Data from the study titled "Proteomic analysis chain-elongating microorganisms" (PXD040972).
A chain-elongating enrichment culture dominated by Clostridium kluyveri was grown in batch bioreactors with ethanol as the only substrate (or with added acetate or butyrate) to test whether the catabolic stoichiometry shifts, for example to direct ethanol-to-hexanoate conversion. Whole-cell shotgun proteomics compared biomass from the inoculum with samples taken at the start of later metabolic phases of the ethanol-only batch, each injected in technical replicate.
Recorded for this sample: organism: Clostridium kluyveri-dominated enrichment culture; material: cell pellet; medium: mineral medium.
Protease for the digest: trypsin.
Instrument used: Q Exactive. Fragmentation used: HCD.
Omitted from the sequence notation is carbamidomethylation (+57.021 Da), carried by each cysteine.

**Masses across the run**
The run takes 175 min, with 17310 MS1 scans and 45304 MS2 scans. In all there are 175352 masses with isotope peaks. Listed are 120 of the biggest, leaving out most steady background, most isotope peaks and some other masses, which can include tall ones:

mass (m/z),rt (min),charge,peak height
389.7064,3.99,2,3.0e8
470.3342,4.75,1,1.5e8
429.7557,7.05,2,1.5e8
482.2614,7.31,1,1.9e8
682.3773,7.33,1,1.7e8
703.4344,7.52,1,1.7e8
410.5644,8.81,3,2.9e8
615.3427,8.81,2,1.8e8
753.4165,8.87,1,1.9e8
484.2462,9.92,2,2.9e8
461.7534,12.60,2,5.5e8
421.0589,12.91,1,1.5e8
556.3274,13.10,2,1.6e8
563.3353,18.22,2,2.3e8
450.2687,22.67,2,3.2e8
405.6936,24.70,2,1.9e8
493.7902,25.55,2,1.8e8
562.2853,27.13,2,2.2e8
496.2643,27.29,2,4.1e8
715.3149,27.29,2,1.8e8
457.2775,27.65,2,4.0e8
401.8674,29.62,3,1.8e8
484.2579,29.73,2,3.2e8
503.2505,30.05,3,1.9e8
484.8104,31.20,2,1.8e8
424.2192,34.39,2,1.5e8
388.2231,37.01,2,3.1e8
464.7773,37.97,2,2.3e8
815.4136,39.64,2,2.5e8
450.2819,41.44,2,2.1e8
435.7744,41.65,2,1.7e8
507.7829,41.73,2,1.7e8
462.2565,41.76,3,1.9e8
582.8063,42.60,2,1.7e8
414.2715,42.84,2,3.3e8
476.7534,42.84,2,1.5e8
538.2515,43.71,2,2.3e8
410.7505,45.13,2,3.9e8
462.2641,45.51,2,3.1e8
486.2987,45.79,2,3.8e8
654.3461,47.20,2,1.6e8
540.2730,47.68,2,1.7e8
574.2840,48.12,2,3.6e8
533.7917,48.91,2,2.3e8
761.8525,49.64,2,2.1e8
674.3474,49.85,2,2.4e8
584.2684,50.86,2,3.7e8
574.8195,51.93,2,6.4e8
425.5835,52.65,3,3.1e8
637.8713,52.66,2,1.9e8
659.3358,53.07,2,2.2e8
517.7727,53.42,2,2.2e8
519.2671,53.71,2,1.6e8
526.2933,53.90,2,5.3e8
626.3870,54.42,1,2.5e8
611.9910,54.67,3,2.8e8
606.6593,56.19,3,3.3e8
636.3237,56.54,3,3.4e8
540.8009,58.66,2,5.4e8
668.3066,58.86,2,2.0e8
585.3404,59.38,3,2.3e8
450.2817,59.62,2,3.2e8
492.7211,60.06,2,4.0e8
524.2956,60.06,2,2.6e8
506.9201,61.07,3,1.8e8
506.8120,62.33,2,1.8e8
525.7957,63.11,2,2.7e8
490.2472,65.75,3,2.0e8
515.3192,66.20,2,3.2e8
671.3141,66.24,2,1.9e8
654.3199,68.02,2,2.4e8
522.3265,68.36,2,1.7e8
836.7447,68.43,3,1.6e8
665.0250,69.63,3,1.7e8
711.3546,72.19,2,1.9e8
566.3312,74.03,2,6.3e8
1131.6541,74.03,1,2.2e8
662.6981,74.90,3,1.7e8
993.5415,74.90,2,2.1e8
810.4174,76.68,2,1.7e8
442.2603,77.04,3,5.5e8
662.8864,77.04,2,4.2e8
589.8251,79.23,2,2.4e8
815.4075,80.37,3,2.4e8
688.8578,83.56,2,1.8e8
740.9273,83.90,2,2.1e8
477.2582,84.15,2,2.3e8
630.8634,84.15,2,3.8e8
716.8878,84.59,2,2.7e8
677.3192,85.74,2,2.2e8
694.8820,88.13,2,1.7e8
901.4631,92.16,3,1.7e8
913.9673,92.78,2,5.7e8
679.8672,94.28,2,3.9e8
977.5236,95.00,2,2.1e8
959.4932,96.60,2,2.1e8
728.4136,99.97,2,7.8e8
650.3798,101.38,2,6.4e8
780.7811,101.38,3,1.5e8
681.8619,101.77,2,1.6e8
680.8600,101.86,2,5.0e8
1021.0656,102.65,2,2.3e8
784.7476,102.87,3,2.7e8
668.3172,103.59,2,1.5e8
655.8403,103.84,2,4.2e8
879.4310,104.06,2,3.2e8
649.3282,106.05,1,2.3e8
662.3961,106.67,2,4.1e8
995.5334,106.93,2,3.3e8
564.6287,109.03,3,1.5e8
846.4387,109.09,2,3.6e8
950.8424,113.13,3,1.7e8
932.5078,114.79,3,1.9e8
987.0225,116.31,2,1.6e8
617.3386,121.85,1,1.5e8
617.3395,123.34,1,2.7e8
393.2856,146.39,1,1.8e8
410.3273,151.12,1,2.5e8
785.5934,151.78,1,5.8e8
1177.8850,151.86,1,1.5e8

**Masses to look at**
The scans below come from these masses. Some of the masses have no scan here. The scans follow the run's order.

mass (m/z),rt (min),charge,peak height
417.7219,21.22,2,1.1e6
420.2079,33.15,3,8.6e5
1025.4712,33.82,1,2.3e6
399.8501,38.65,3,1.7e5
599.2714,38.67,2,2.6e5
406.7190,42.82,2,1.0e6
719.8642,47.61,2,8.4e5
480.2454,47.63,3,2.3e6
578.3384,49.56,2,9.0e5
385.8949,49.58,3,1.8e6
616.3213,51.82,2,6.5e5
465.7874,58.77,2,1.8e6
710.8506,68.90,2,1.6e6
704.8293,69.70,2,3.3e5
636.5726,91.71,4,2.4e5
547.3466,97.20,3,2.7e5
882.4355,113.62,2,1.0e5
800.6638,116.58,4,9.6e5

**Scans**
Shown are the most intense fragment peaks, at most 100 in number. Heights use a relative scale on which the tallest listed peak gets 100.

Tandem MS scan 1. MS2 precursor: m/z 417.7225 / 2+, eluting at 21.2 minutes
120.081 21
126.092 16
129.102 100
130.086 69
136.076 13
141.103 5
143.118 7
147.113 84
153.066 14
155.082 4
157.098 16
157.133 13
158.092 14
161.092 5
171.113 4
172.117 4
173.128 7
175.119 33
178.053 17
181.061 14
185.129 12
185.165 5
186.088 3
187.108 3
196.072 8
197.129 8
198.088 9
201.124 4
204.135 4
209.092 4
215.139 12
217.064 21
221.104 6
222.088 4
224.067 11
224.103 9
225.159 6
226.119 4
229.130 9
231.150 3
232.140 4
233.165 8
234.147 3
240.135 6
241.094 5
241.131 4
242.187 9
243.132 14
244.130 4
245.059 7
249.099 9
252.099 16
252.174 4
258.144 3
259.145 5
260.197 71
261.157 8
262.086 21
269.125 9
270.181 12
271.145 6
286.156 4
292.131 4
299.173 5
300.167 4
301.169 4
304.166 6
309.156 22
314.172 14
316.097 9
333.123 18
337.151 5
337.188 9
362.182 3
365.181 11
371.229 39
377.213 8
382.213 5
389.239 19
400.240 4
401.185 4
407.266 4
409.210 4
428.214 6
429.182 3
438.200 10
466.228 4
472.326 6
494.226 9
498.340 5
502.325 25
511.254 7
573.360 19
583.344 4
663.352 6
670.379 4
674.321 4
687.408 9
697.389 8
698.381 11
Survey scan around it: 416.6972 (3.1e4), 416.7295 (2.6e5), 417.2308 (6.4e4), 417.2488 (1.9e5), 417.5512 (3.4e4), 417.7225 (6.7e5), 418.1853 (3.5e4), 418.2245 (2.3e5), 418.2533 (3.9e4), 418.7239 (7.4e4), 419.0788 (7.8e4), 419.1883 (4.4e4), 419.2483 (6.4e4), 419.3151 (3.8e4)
Ions assigned: 129.102 -> y1-H2O, 147.113 -> y1, 260.197 -> y2, 130.086 -> y1-NH3, 371.229 -> y3-H2O, 502.325 -> y4, 262.086 -> b2, 389.239 -> y3, 573.360 -> y5, 333.123 -> b3, 314.172 -> internal ALE, 198.088 -> b2-CH4SO, 242.187 -> y2-H2O, 269.125 -> b3-CH4SO, 316.097 -> b3-NH3, 687.408 -> y6, 245.059 -> b2-NH3, 511.254 -> b5-CH4SO, 428.214 -> internal NALE, 299.173 -> internal NAL, 409.210 -> precursor-NH3 2+, 670.379 -> y6-NH3, 429.182 -> b4-NH3
ID: M[Oxidation]NALEIK
Assignment confidence: 99%

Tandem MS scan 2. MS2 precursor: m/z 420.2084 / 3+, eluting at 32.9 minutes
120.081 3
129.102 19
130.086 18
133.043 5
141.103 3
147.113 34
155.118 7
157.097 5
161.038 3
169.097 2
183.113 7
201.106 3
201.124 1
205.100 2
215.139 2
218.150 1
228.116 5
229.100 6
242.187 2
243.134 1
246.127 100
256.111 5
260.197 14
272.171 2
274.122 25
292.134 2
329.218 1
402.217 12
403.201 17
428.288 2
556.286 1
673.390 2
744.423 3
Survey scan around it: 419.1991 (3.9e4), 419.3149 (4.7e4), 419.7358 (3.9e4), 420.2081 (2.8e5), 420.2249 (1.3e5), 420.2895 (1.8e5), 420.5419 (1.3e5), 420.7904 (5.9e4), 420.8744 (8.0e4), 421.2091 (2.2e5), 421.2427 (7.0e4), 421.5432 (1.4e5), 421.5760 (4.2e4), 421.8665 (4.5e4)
Ions assigned: 147.113 -> y1, 129.102 -> y1-H2O, 130.086 -> y1-NH3, 205.100 -> a2, 556.286 -> y5
ID: TMLELDGTHNK
Assignment confidence: 60%
Alternatives: M[Oxidation]NKFEDFAIK (prob. 10%)
The fragments do not clearly separate these candidates.

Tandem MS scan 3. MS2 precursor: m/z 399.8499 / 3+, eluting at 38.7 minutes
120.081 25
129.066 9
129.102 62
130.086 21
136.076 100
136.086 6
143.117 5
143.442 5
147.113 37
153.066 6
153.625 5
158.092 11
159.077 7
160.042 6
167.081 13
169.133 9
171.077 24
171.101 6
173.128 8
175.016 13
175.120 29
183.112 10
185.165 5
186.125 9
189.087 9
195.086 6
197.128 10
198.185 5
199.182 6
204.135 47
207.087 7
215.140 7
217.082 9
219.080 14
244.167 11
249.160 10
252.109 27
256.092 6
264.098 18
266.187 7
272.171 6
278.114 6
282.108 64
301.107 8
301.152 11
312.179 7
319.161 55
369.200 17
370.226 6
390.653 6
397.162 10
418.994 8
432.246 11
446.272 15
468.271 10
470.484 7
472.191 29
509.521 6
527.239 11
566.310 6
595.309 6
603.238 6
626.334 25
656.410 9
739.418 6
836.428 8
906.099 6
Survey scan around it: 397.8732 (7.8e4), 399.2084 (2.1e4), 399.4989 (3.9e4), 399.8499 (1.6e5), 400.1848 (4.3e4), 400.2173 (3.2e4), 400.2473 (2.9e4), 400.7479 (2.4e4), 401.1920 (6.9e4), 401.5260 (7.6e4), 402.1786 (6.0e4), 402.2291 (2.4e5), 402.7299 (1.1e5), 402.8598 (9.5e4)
Ions assigned: 136.076 -> immonium Y, 129.102 -> y1-H2O, 319.161 -> y3, 204.135 -> y2, 147.113 -> y1, 472.191 -> b4, 252.109 -> b2, 130.086 -> y1-NH3, 301.152 -> y3-H2O, 432.246 -> y4, 397.162 -> b3-H2O, 186.125 -> y2-H2O, 603.238 -> b5, 595.309 -> y5
ID: HNYGMYLN[Deamidated]GK
Assignment confidence: 99%

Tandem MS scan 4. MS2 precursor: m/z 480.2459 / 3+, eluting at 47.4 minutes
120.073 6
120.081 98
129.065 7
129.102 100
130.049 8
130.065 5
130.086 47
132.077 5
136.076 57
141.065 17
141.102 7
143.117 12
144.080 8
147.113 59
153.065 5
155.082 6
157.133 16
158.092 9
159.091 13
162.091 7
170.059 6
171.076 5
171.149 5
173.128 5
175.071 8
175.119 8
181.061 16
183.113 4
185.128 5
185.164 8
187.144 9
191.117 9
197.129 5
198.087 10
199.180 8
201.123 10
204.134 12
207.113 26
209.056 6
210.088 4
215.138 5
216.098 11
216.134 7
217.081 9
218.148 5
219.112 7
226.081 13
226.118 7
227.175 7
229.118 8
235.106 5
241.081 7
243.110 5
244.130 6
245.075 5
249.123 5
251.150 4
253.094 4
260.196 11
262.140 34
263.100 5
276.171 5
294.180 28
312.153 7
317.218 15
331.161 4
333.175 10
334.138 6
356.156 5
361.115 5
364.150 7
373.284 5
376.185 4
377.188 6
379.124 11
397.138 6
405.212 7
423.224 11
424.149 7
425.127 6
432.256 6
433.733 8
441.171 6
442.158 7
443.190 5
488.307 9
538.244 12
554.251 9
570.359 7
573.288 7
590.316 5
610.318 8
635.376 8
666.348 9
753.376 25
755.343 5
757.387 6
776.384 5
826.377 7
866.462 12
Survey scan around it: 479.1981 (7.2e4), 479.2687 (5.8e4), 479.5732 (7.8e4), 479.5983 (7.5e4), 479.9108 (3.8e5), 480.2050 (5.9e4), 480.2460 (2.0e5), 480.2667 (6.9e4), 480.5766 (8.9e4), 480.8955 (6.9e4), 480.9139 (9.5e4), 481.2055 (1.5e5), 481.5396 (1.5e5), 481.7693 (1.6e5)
Ions assigned: 129.102 -> y1-H2O, 120.081 -> immonium F, 147.113 -> y1, 130.086 -> y1-NH3, 294.180 -> y2, 753.376 -> y6, 226.081 -> b2-NH3, 538.244 -> y4, 866.462 -> y7, 423.224 -> y3, 666.348 -> y5, 554.251 -> b5-H2O, 433.733 -> y7 2+, 405.212 -> y3-H2O, 442.158 -> b4-NH3, 441.171 -> b4-H2O, 377.188 -> y6 2+, 276.171 -> y2-H2O, 243.110 -> b2, 331.161 -> internal SKD
ID: QNDTLLSKDEFK selected as M+1
Assignment confidence: 99%

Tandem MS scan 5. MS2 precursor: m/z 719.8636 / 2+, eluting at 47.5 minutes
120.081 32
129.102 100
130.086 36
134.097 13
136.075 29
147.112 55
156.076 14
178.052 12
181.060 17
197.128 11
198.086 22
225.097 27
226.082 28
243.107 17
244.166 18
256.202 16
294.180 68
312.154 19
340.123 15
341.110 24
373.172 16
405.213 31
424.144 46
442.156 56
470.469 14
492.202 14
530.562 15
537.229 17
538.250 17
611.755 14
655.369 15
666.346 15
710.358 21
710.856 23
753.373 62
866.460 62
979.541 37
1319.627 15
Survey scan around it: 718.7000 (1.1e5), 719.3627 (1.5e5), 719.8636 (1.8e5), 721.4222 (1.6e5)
Ions assigned: 129.102 -> y1-H2O, 294.180 -> y2, 866.460 -> y7, 753.373 -> y6, 442.156 -> b4-NH3, 147.112 -> y1, 979.541 -> y8, 130.086 -> y1-NH3, 120.081 -> immonium F, 405.213 -> y3-H2O, 226.082 -> b2-NH3, 225.097 -> b2-H2O, 341.110 -> b3-NH3, 710.856 -> precursor-NH3 2+, 710.358 -> precursor-H2O 2+, 538.250 -> y4, 243.107 -> b2, 373.172 -> internal KDE, 340.123 -> b3-H2O, 666.346 -> y5
ID: QNDTLLSKDEFK selected as M+1
Assignment confidence: 99%

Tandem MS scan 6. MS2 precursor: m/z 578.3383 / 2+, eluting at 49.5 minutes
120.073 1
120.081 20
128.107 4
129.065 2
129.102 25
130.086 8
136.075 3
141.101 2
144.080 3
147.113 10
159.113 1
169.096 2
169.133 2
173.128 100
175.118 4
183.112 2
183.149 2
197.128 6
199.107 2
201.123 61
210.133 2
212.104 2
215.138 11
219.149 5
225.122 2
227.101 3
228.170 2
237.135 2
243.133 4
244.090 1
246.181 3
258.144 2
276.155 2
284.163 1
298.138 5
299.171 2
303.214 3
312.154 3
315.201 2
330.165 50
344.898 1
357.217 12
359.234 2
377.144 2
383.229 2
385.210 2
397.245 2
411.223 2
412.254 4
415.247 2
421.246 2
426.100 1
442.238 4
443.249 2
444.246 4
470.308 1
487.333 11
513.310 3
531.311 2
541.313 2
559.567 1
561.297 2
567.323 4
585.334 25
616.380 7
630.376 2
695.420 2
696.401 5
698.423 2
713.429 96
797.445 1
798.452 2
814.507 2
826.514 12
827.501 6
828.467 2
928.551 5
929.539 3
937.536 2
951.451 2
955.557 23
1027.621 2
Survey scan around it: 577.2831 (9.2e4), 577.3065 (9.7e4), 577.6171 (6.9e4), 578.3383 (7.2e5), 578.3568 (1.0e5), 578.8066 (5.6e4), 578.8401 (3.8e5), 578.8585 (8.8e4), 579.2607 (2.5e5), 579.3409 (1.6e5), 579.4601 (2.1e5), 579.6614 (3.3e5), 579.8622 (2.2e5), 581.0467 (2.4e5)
Ions assigned: 173.128 -> a2, 713.429 -> y6, 201.123 -> b2, 330.165 -> b3, 129.102 -> y1-H2O, 955.557 -> y8, 357.217 -> y6 2+, 826.514 -> y7, 487.333 -> y4, 215.138 -> internal IE-CO, 147.113 -> y1, 130.086 -> y1-NH3, 616.380 -> y5, 298.138 -> internal PEA, 696.401 -> y6-NH3, 243.133 -> internal IE, 567.323 -> internal PEAIR, 303.214 -> y2, 312.154 -> b3-H2O, 227.101 -> internal PE, 443.249 -> b4, 199.107 -> internal PE-CO, 695.420 -> y6-H2O, 225.122 -> internal IE-H2O, 183.112 -> b2-H2O, 411.223 -> internal IPEA, 937.536 -> y8-H2O, 470.308 -> y4-NH3
ID: SIEIPEAIRK
Assignment confidence: 99%

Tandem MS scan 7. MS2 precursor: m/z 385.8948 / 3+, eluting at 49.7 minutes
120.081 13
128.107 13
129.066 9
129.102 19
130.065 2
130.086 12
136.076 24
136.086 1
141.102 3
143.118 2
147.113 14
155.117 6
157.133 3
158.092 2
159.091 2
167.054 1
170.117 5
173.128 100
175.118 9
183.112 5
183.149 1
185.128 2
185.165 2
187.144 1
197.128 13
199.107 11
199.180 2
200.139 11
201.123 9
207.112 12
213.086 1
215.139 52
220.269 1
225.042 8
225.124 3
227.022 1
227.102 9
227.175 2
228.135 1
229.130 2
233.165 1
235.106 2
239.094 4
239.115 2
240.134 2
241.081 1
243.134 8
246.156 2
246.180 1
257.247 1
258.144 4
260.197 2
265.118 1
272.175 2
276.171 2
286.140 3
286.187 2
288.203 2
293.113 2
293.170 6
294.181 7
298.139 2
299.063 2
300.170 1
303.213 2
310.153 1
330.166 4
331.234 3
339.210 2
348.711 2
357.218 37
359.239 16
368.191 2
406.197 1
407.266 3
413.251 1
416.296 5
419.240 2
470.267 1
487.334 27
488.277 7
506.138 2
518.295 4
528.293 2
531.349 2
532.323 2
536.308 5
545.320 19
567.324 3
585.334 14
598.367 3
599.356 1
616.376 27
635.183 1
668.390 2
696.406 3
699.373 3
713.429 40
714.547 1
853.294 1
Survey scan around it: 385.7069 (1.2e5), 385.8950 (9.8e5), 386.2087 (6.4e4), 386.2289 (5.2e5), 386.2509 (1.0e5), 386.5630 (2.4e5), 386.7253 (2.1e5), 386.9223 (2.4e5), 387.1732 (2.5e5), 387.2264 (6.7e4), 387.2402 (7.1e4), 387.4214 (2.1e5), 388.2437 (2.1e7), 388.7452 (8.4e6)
Same neutral mass as scan 6, in a different charge state and at about the same time. Shared peaks include that scan's b2, b3, y1, y2, y4, y5, y6 and y6 2+.
Ions assigned: 173.128 -> a2, 215.139 -> internal IE-CO, 713.429 -> y6, 357.218 -> y6 2+, 487.334 -> y4, 616.376 -> y5, 129.102 -> y1-H2O, 147.113 -> y1, 130.086 -> y1-NH3, 199.107 -> internal PE-CO, 200.139 -> y3-NH3 2+, 201.123 -> b2, 227.102 -> internal PE, 243.134 -> internal IE, 416.296 -> y3, 183.112 -> b2-H2O, 330.166 -> b3, 696.406 -> y6-NH3, 225.124 -> internal IE-H2O, 157.133 -> internal AI-CO, 567.324 -> internal PEAIR, 598.367 -> y5-H2O, 185.128 -> internal AI, 286.187 -> y2-NH3, 298.139 -> internal PEA, 303.213 -> y2
ID: SIEIPEAIRK
Assignment confidence: 99%

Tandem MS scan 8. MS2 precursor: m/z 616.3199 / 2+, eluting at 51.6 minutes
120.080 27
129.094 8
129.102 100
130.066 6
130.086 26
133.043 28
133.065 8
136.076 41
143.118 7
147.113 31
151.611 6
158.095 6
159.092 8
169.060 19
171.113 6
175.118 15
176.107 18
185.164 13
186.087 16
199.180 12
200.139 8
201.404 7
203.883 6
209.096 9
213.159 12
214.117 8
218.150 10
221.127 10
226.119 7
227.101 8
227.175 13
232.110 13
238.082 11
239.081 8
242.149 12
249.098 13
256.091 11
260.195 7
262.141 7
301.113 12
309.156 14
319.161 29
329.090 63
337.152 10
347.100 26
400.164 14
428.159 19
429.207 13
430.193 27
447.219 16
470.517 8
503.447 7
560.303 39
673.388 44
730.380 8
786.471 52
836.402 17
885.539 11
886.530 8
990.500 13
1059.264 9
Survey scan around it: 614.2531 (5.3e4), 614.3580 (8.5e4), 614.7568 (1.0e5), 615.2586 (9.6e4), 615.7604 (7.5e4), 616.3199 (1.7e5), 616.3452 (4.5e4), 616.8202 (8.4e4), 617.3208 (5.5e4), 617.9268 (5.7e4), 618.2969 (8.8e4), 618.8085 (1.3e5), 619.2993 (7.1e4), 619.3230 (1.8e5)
Ions assigned: 129.102 -> y1-H2O, 329.090 -> b3-H2O, 786.471 -> y7, 673.388 -> y6, 560.303 -> y5, 147.113 -> y1, 319.161 -> y3, 133.043 -> immonium C(cam), 430.193 -> y4-NH3, 130.086 -> y1-NH3, 347.100 -> b3, 169.060 -> b2-H2O, 428.159 -> b4-H2O, 186.087 -> internal QG, 447.219 -> y4, 429.207 -> y4-H2O, 227.175 -> internal LI, 185.164 -> internal VL-CO, 199.180 -> internal LI-CO, 301.113 -> internal QGD, 213.159 -> internal VL, 242.149 -> internal IQ, 885.539 -> y8, 262.141 -> y2
ID: EGCVLIIQGDK
Assignment confidence: 99%

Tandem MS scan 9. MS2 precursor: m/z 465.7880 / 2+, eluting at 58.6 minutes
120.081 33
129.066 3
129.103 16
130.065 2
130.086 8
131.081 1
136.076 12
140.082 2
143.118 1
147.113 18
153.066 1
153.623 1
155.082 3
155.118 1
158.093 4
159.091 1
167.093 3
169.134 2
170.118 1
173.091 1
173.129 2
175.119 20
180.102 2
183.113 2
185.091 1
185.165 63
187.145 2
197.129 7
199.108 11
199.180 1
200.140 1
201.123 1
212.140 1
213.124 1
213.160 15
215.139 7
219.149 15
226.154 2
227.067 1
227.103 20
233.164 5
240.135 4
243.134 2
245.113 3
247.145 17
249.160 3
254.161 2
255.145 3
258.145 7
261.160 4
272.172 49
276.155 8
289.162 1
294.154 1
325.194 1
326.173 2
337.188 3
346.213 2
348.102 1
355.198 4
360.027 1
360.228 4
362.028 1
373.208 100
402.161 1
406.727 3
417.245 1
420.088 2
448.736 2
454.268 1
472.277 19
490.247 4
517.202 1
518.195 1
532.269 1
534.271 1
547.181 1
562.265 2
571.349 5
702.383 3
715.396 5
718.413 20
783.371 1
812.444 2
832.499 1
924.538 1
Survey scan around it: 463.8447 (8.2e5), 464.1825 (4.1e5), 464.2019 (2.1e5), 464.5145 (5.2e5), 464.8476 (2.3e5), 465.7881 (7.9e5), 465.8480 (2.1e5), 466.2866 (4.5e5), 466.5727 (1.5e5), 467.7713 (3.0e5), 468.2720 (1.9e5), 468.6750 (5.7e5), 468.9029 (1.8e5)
Ions assigned: 373.208 -> y3, 185.165 -> a2, 120.081 -> immonium F, 227.103 -> internal PE, 718.413 -> y6, 472.277 -> y4, 147.113 -> y1, 247.145 -> internal FV, 129.103 -> y1-H2O, 213.160 -> b2, 219.149 -> internal FV-CO, 199.108 -> internal PE-CO, 130.086 -> y1-NH3, 276.155 -> y2, 197.129 -> internal VP, 258.145 -> y2-H2O, 233.164 -> internal IF-CO, 571.349 -> y5, 355.198 -> y3-H2O, 261.160 -> internal IF, 360.228 -> b3, 169.134 -> internal VP-CO, 346.213 -> internal FVV, 326.173 -> internal VPE, 454.268 -> y4-H2O
ID: VIFVVPEK
Assignment confidence: 99%

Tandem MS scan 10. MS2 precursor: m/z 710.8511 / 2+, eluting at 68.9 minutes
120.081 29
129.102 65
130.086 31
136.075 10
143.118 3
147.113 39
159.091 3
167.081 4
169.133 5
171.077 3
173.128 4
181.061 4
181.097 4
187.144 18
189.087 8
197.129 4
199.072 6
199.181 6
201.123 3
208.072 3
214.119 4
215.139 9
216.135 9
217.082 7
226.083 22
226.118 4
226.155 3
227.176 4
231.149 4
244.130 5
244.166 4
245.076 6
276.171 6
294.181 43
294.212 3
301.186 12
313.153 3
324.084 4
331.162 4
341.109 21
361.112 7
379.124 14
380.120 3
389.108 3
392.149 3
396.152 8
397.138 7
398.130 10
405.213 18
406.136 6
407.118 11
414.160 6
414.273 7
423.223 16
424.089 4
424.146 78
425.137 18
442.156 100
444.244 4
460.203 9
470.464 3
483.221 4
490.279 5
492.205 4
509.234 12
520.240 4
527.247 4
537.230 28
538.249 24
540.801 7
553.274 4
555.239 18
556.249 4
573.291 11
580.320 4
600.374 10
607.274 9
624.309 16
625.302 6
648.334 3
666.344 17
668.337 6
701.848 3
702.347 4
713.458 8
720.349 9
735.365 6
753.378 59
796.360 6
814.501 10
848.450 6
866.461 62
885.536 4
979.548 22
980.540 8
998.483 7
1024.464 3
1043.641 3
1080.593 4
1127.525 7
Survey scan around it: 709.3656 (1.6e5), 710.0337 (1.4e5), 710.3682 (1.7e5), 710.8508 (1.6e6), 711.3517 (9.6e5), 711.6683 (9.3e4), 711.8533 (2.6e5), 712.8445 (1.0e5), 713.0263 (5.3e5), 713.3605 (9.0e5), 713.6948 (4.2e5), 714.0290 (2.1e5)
Ions assigned: 442.156 -> b4, 424.146 -> b4-H2O, 129.102 -> y1-H2O, 866.461 -> y7, 753.378 -> y6, 294.181 -> y2, 147.113 -> y1, 130.086 -> y1-NH3, 120.081 -> immonium F, 537.230 -> b5-H2O, 538.249 -> y4, 979.548 -> y8, 226.083 -> b2, 341.109 -> b3, 187.144 -> internal TL-CO, 555.239 -> b5, 405.213 -> y3-H2O, 666.344 -> y5, 423.223 -> y3, 460.203 -> internal SKDE, 216.135 -> internal SK, 215.139 -> internal TL, 189.087 -> internal DT-CO, 1127.525 -> b10, 540.801 -> y9 2+, 998.483 -> b9, 217.082 -> internal DT, 848.450 -> y7-H2O, 735.365 -> y6-H2O, 245.076 -> internal DE, 414.160 -> a4, 199.072 -> internal DT-H2O, 199.181 -> internal LL-CO, 276.171 -> y2-H2O, 490.279 -> y8 2+, 244.130 -> internal KD, 331.162 -> internal SKD, 444.244 -> internal LSKD, 173.128 -> internal LS-CO, 227.176 -> internal LL, 520.240 -> y4-H2O, 702.347 -> precursor-NH3 2+, 527.247 -> a5, 324.084 -> b3-NH3, 1080.593 -> y9, 197.129 -> internal TL-H2O, 648.334 -> y5-H2O, 313.153 -> internal SKD-H2O, 201.123 -> internal LS, 701.848 -> precursor-H2O 2+, 208.072 -> b2-H2O
ID: [Gln->pyro-Glu]-QNDTLLSKDEFK
Assignment confidence: 99%

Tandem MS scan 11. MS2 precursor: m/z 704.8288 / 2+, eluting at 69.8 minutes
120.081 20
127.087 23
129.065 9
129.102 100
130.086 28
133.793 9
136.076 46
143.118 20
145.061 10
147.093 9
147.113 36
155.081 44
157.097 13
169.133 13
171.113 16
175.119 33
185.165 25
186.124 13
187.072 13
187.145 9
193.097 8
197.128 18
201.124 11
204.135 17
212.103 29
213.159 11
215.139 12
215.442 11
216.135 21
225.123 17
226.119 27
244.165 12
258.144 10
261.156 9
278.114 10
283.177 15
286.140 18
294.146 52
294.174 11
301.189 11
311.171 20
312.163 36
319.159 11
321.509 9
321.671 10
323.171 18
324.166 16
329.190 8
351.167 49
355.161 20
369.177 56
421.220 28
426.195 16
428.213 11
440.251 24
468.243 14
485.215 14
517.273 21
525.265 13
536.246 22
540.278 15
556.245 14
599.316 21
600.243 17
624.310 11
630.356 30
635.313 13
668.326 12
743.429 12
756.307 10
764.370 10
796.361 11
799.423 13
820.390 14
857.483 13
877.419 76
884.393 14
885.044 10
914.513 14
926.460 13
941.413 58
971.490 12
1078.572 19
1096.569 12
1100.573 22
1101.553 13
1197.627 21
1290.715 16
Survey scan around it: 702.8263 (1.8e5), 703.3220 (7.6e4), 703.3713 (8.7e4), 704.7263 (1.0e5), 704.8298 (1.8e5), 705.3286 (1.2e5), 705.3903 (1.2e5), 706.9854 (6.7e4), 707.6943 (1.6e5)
Ions assigned: 877.419 -> y8-CH4SO, 941.413 -> y8, 369.177 -> b4, 294.146 -> b3-H2O, 351.167 -> b4-H2O, 136.076 -> immonium Y, 175.119 -> y1, 421.220 -> y3-CH4SO, 440.251 -> a5, 536.246 -> y4-CH4SO, 197.128 -> a2, 225.123 -> b2, 600.243 -> y4, 485.215 -> y3, 884.393 -> y7, 468.243 -> b5, 820.390 -> y7-CH4SO, 635.313 -> y5-CH4SO, 525.265 -> b6, 258.144 -> internal ISG
ID: [Gln->pyro-Glu]-QISGVGGQVDYM[Oxidation]R
Assignment confidence: 99%

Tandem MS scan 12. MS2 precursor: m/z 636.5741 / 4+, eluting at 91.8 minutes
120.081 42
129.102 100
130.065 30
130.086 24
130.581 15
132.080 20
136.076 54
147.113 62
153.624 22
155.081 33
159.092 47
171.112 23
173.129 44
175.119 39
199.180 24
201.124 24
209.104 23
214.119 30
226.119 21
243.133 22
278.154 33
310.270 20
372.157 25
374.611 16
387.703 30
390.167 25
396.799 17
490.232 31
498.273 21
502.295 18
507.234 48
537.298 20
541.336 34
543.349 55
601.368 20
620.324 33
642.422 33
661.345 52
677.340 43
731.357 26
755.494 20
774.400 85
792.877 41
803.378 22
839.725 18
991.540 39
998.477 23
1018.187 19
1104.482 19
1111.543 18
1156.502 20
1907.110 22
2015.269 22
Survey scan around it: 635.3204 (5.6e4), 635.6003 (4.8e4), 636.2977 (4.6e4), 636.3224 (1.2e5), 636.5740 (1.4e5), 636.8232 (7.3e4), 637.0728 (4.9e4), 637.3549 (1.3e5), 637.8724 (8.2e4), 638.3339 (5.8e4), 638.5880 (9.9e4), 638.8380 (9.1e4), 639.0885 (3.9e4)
Ions assigned: 774.400 -> y7, 136.076 -> immonium Y, 661.345 -> b5, 507.234 -> y4, 677.340 -> y6, 792.877 -> b13 2+, 175.119 -> y1, 620.324 -> y5, 387.703 -> y7 2+, 498.273 -> b4
ID: RNNIYIPTLCHSDALPGLATCR selected as M+1
Assignment confidence: 90%

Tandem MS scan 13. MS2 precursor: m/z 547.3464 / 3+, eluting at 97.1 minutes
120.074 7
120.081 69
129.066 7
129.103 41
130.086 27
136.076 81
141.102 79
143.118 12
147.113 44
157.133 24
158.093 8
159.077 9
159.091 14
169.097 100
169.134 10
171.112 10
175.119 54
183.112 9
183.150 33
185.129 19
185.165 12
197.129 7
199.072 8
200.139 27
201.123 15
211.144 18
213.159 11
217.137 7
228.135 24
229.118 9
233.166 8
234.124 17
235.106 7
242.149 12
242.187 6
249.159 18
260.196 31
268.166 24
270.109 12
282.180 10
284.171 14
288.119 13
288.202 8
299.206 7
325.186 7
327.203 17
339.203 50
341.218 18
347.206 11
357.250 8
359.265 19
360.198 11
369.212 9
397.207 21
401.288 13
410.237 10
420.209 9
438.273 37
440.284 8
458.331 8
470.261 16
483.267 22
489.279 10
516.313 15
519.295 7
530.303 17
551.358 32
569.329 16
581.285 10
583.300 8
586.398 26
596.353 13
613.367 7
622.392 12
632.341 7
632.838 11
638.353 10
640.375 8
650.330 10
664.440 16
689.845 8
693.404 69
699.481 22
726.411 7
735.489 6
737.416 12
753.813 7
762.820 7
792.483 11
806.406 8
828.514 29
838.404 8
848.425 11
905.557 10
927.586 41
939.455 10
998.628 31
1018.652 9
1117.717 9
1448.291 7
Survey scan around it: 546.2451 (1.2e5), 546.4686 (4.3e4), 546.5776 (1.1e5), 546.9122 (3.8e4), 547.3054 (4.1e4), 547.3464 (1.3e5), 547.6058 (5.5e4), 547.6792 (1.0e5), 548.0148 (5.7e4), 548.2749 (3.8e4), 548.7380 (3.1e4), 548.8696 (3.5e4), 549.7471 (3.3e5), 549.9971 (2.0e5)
Ions assigned: 693.404 -> y6, 147.113 -> y1, 129.103 -> y1-H2O, 130.086 -> y1-NH3, 157.133 -> a2, 483.267 -> y4, 185.129 -> b2, 284.171 -> y2, 596.353 -> y5, 622.392 -> b6, 347.206 -> y6 2+, 282.180 -> b3, 905.557 -> y8, 1117.717 -> y10, 1018.652 -> y9
ID: IAPLQVIIVPIAQHK
Assignment confidence: 99%

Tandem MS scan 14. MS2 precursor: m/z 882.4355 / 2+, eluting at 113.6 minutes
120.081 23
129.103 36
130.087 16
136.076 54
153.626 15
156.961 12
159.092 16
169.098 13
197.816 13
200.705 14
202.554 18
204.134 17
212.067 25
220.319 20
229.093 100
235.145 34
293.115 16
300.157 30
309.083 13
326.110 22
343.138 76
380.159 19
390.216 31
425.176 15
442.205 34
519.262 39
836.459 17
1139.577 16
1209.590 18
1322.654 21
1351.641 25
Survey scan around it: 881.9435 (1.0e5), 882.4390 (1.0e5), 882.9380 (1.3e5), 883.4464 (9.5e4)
Ions assigned: 229.093 -> b2, 343.138 -> b3, 136.076 -> immonium Y, 519.262 -> y4, 129.103 -> y1-H2O, 442.205 -> b4, 390.216 -> y3, 300.157 -> internal LAD, 212.067 -> b2-NH3, 326.110 -> b3-NH3, 1322.654 -> y11, 1209.590 -> y10, 204.134 -> y2, 130.087 -> y1-NH3, 159.092 -> immonium W, 293.115 -> internal YE, 425.176 -> b4-NH3
ID: NNNVLADLYEVEWGK
Assignment confidence: 99%

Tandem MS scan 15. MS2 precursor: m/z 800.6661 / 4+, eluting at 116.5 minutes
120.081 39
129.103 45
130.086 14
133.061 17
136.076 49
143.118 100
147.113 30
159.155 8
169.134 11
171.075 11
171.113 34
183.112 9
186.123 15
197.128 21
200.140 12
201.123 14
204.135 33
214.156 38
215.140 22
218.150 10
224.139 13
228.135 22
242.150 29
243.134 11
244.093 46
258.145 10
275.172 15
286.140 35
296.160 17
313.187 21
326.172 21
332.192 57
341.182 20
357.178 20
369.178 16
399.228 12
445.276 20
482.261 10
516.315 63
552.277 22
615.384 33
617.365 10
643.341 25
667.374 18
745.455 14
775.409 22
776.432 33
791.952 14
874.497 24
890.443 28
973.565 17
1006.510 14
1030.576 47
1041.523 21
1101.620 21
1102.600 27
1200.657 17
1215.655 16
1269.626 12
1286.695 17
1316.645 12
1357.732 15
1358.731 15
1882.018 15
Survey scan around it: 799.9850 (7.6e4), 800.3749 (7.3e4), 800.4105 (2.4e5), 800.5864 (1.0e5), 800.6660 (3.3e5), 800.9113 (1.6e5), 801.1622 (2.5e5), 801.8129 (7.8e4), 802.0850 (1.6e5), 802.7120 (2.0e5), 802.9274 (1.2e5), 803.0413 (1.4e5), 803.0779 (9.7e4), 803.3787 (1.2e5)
Ions assigned: 143.118 -> a2, 516.315 -> y6, 332.192 -> y4, 129.103 -> y1-H2O, 286.140 -> b3, 171.113 -> b2, 615.384 -> y7, 204.135 -> y2, 147.113 -> y1, 242.150 -> internal ALG, 890.443 -> y9, 775.409 -> y8, 326.172 -> internal PLD, 1041.523 -> b19-NH3 2+, 313.187 -> internal ALGA, 357.178 -> internal LDQ, 445.276 -> y5, 186.123 -> y2-H2O, 275.172 -> y3, 1006.510 -> b18 2+, 130.086 -> y1-NH3, 1316.645 -> y13, 258.145 -> a3
ID: GLDQLINIETHMPVHIAESPLDCVALGAGK selected as M+1
Assignment confidence: 85%

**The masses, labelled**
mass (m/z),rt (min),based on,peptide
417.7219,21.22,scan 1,M[Oxidation]NALEIK
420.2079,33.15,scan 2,TMLELDGTHNK (uncertain)
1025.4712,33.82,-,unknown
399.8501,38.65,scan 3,HNYGMYLN[Deamidated]GK
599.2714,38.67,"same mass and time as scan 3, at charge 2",HNYGMYLN[Deamidated]GK
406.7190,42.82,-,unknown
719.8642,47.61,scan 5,QNDTLLSKDEFK selected as M+1
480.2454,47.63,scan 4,QNDTLLSKDEFK selected as M+1
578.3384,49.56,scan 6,SIEIPEAIRK
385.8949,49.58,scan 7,SIEIPEAIRK
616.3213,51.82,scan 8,EGCVLIIQGDK
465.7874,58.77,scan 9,VIFVVPEK
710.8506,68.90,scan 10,[Gln->pyro-Glu]-QNDTLLSKDEFK
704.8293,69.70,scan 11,[Gln->pyro-Glu]-QISGVGGQVDYM[Oxidation]R
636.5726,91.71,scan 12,RNNIYIPTLCHSDALPGLATCR selected as M+1
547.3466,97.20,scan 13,IAPLQVIIVPIAQHK
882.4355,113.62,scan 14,NNNVLADLYEVEWGK
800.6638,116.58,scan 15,GLDQLINIETHMPVHIAESPLDCVALGAGK selected as M+1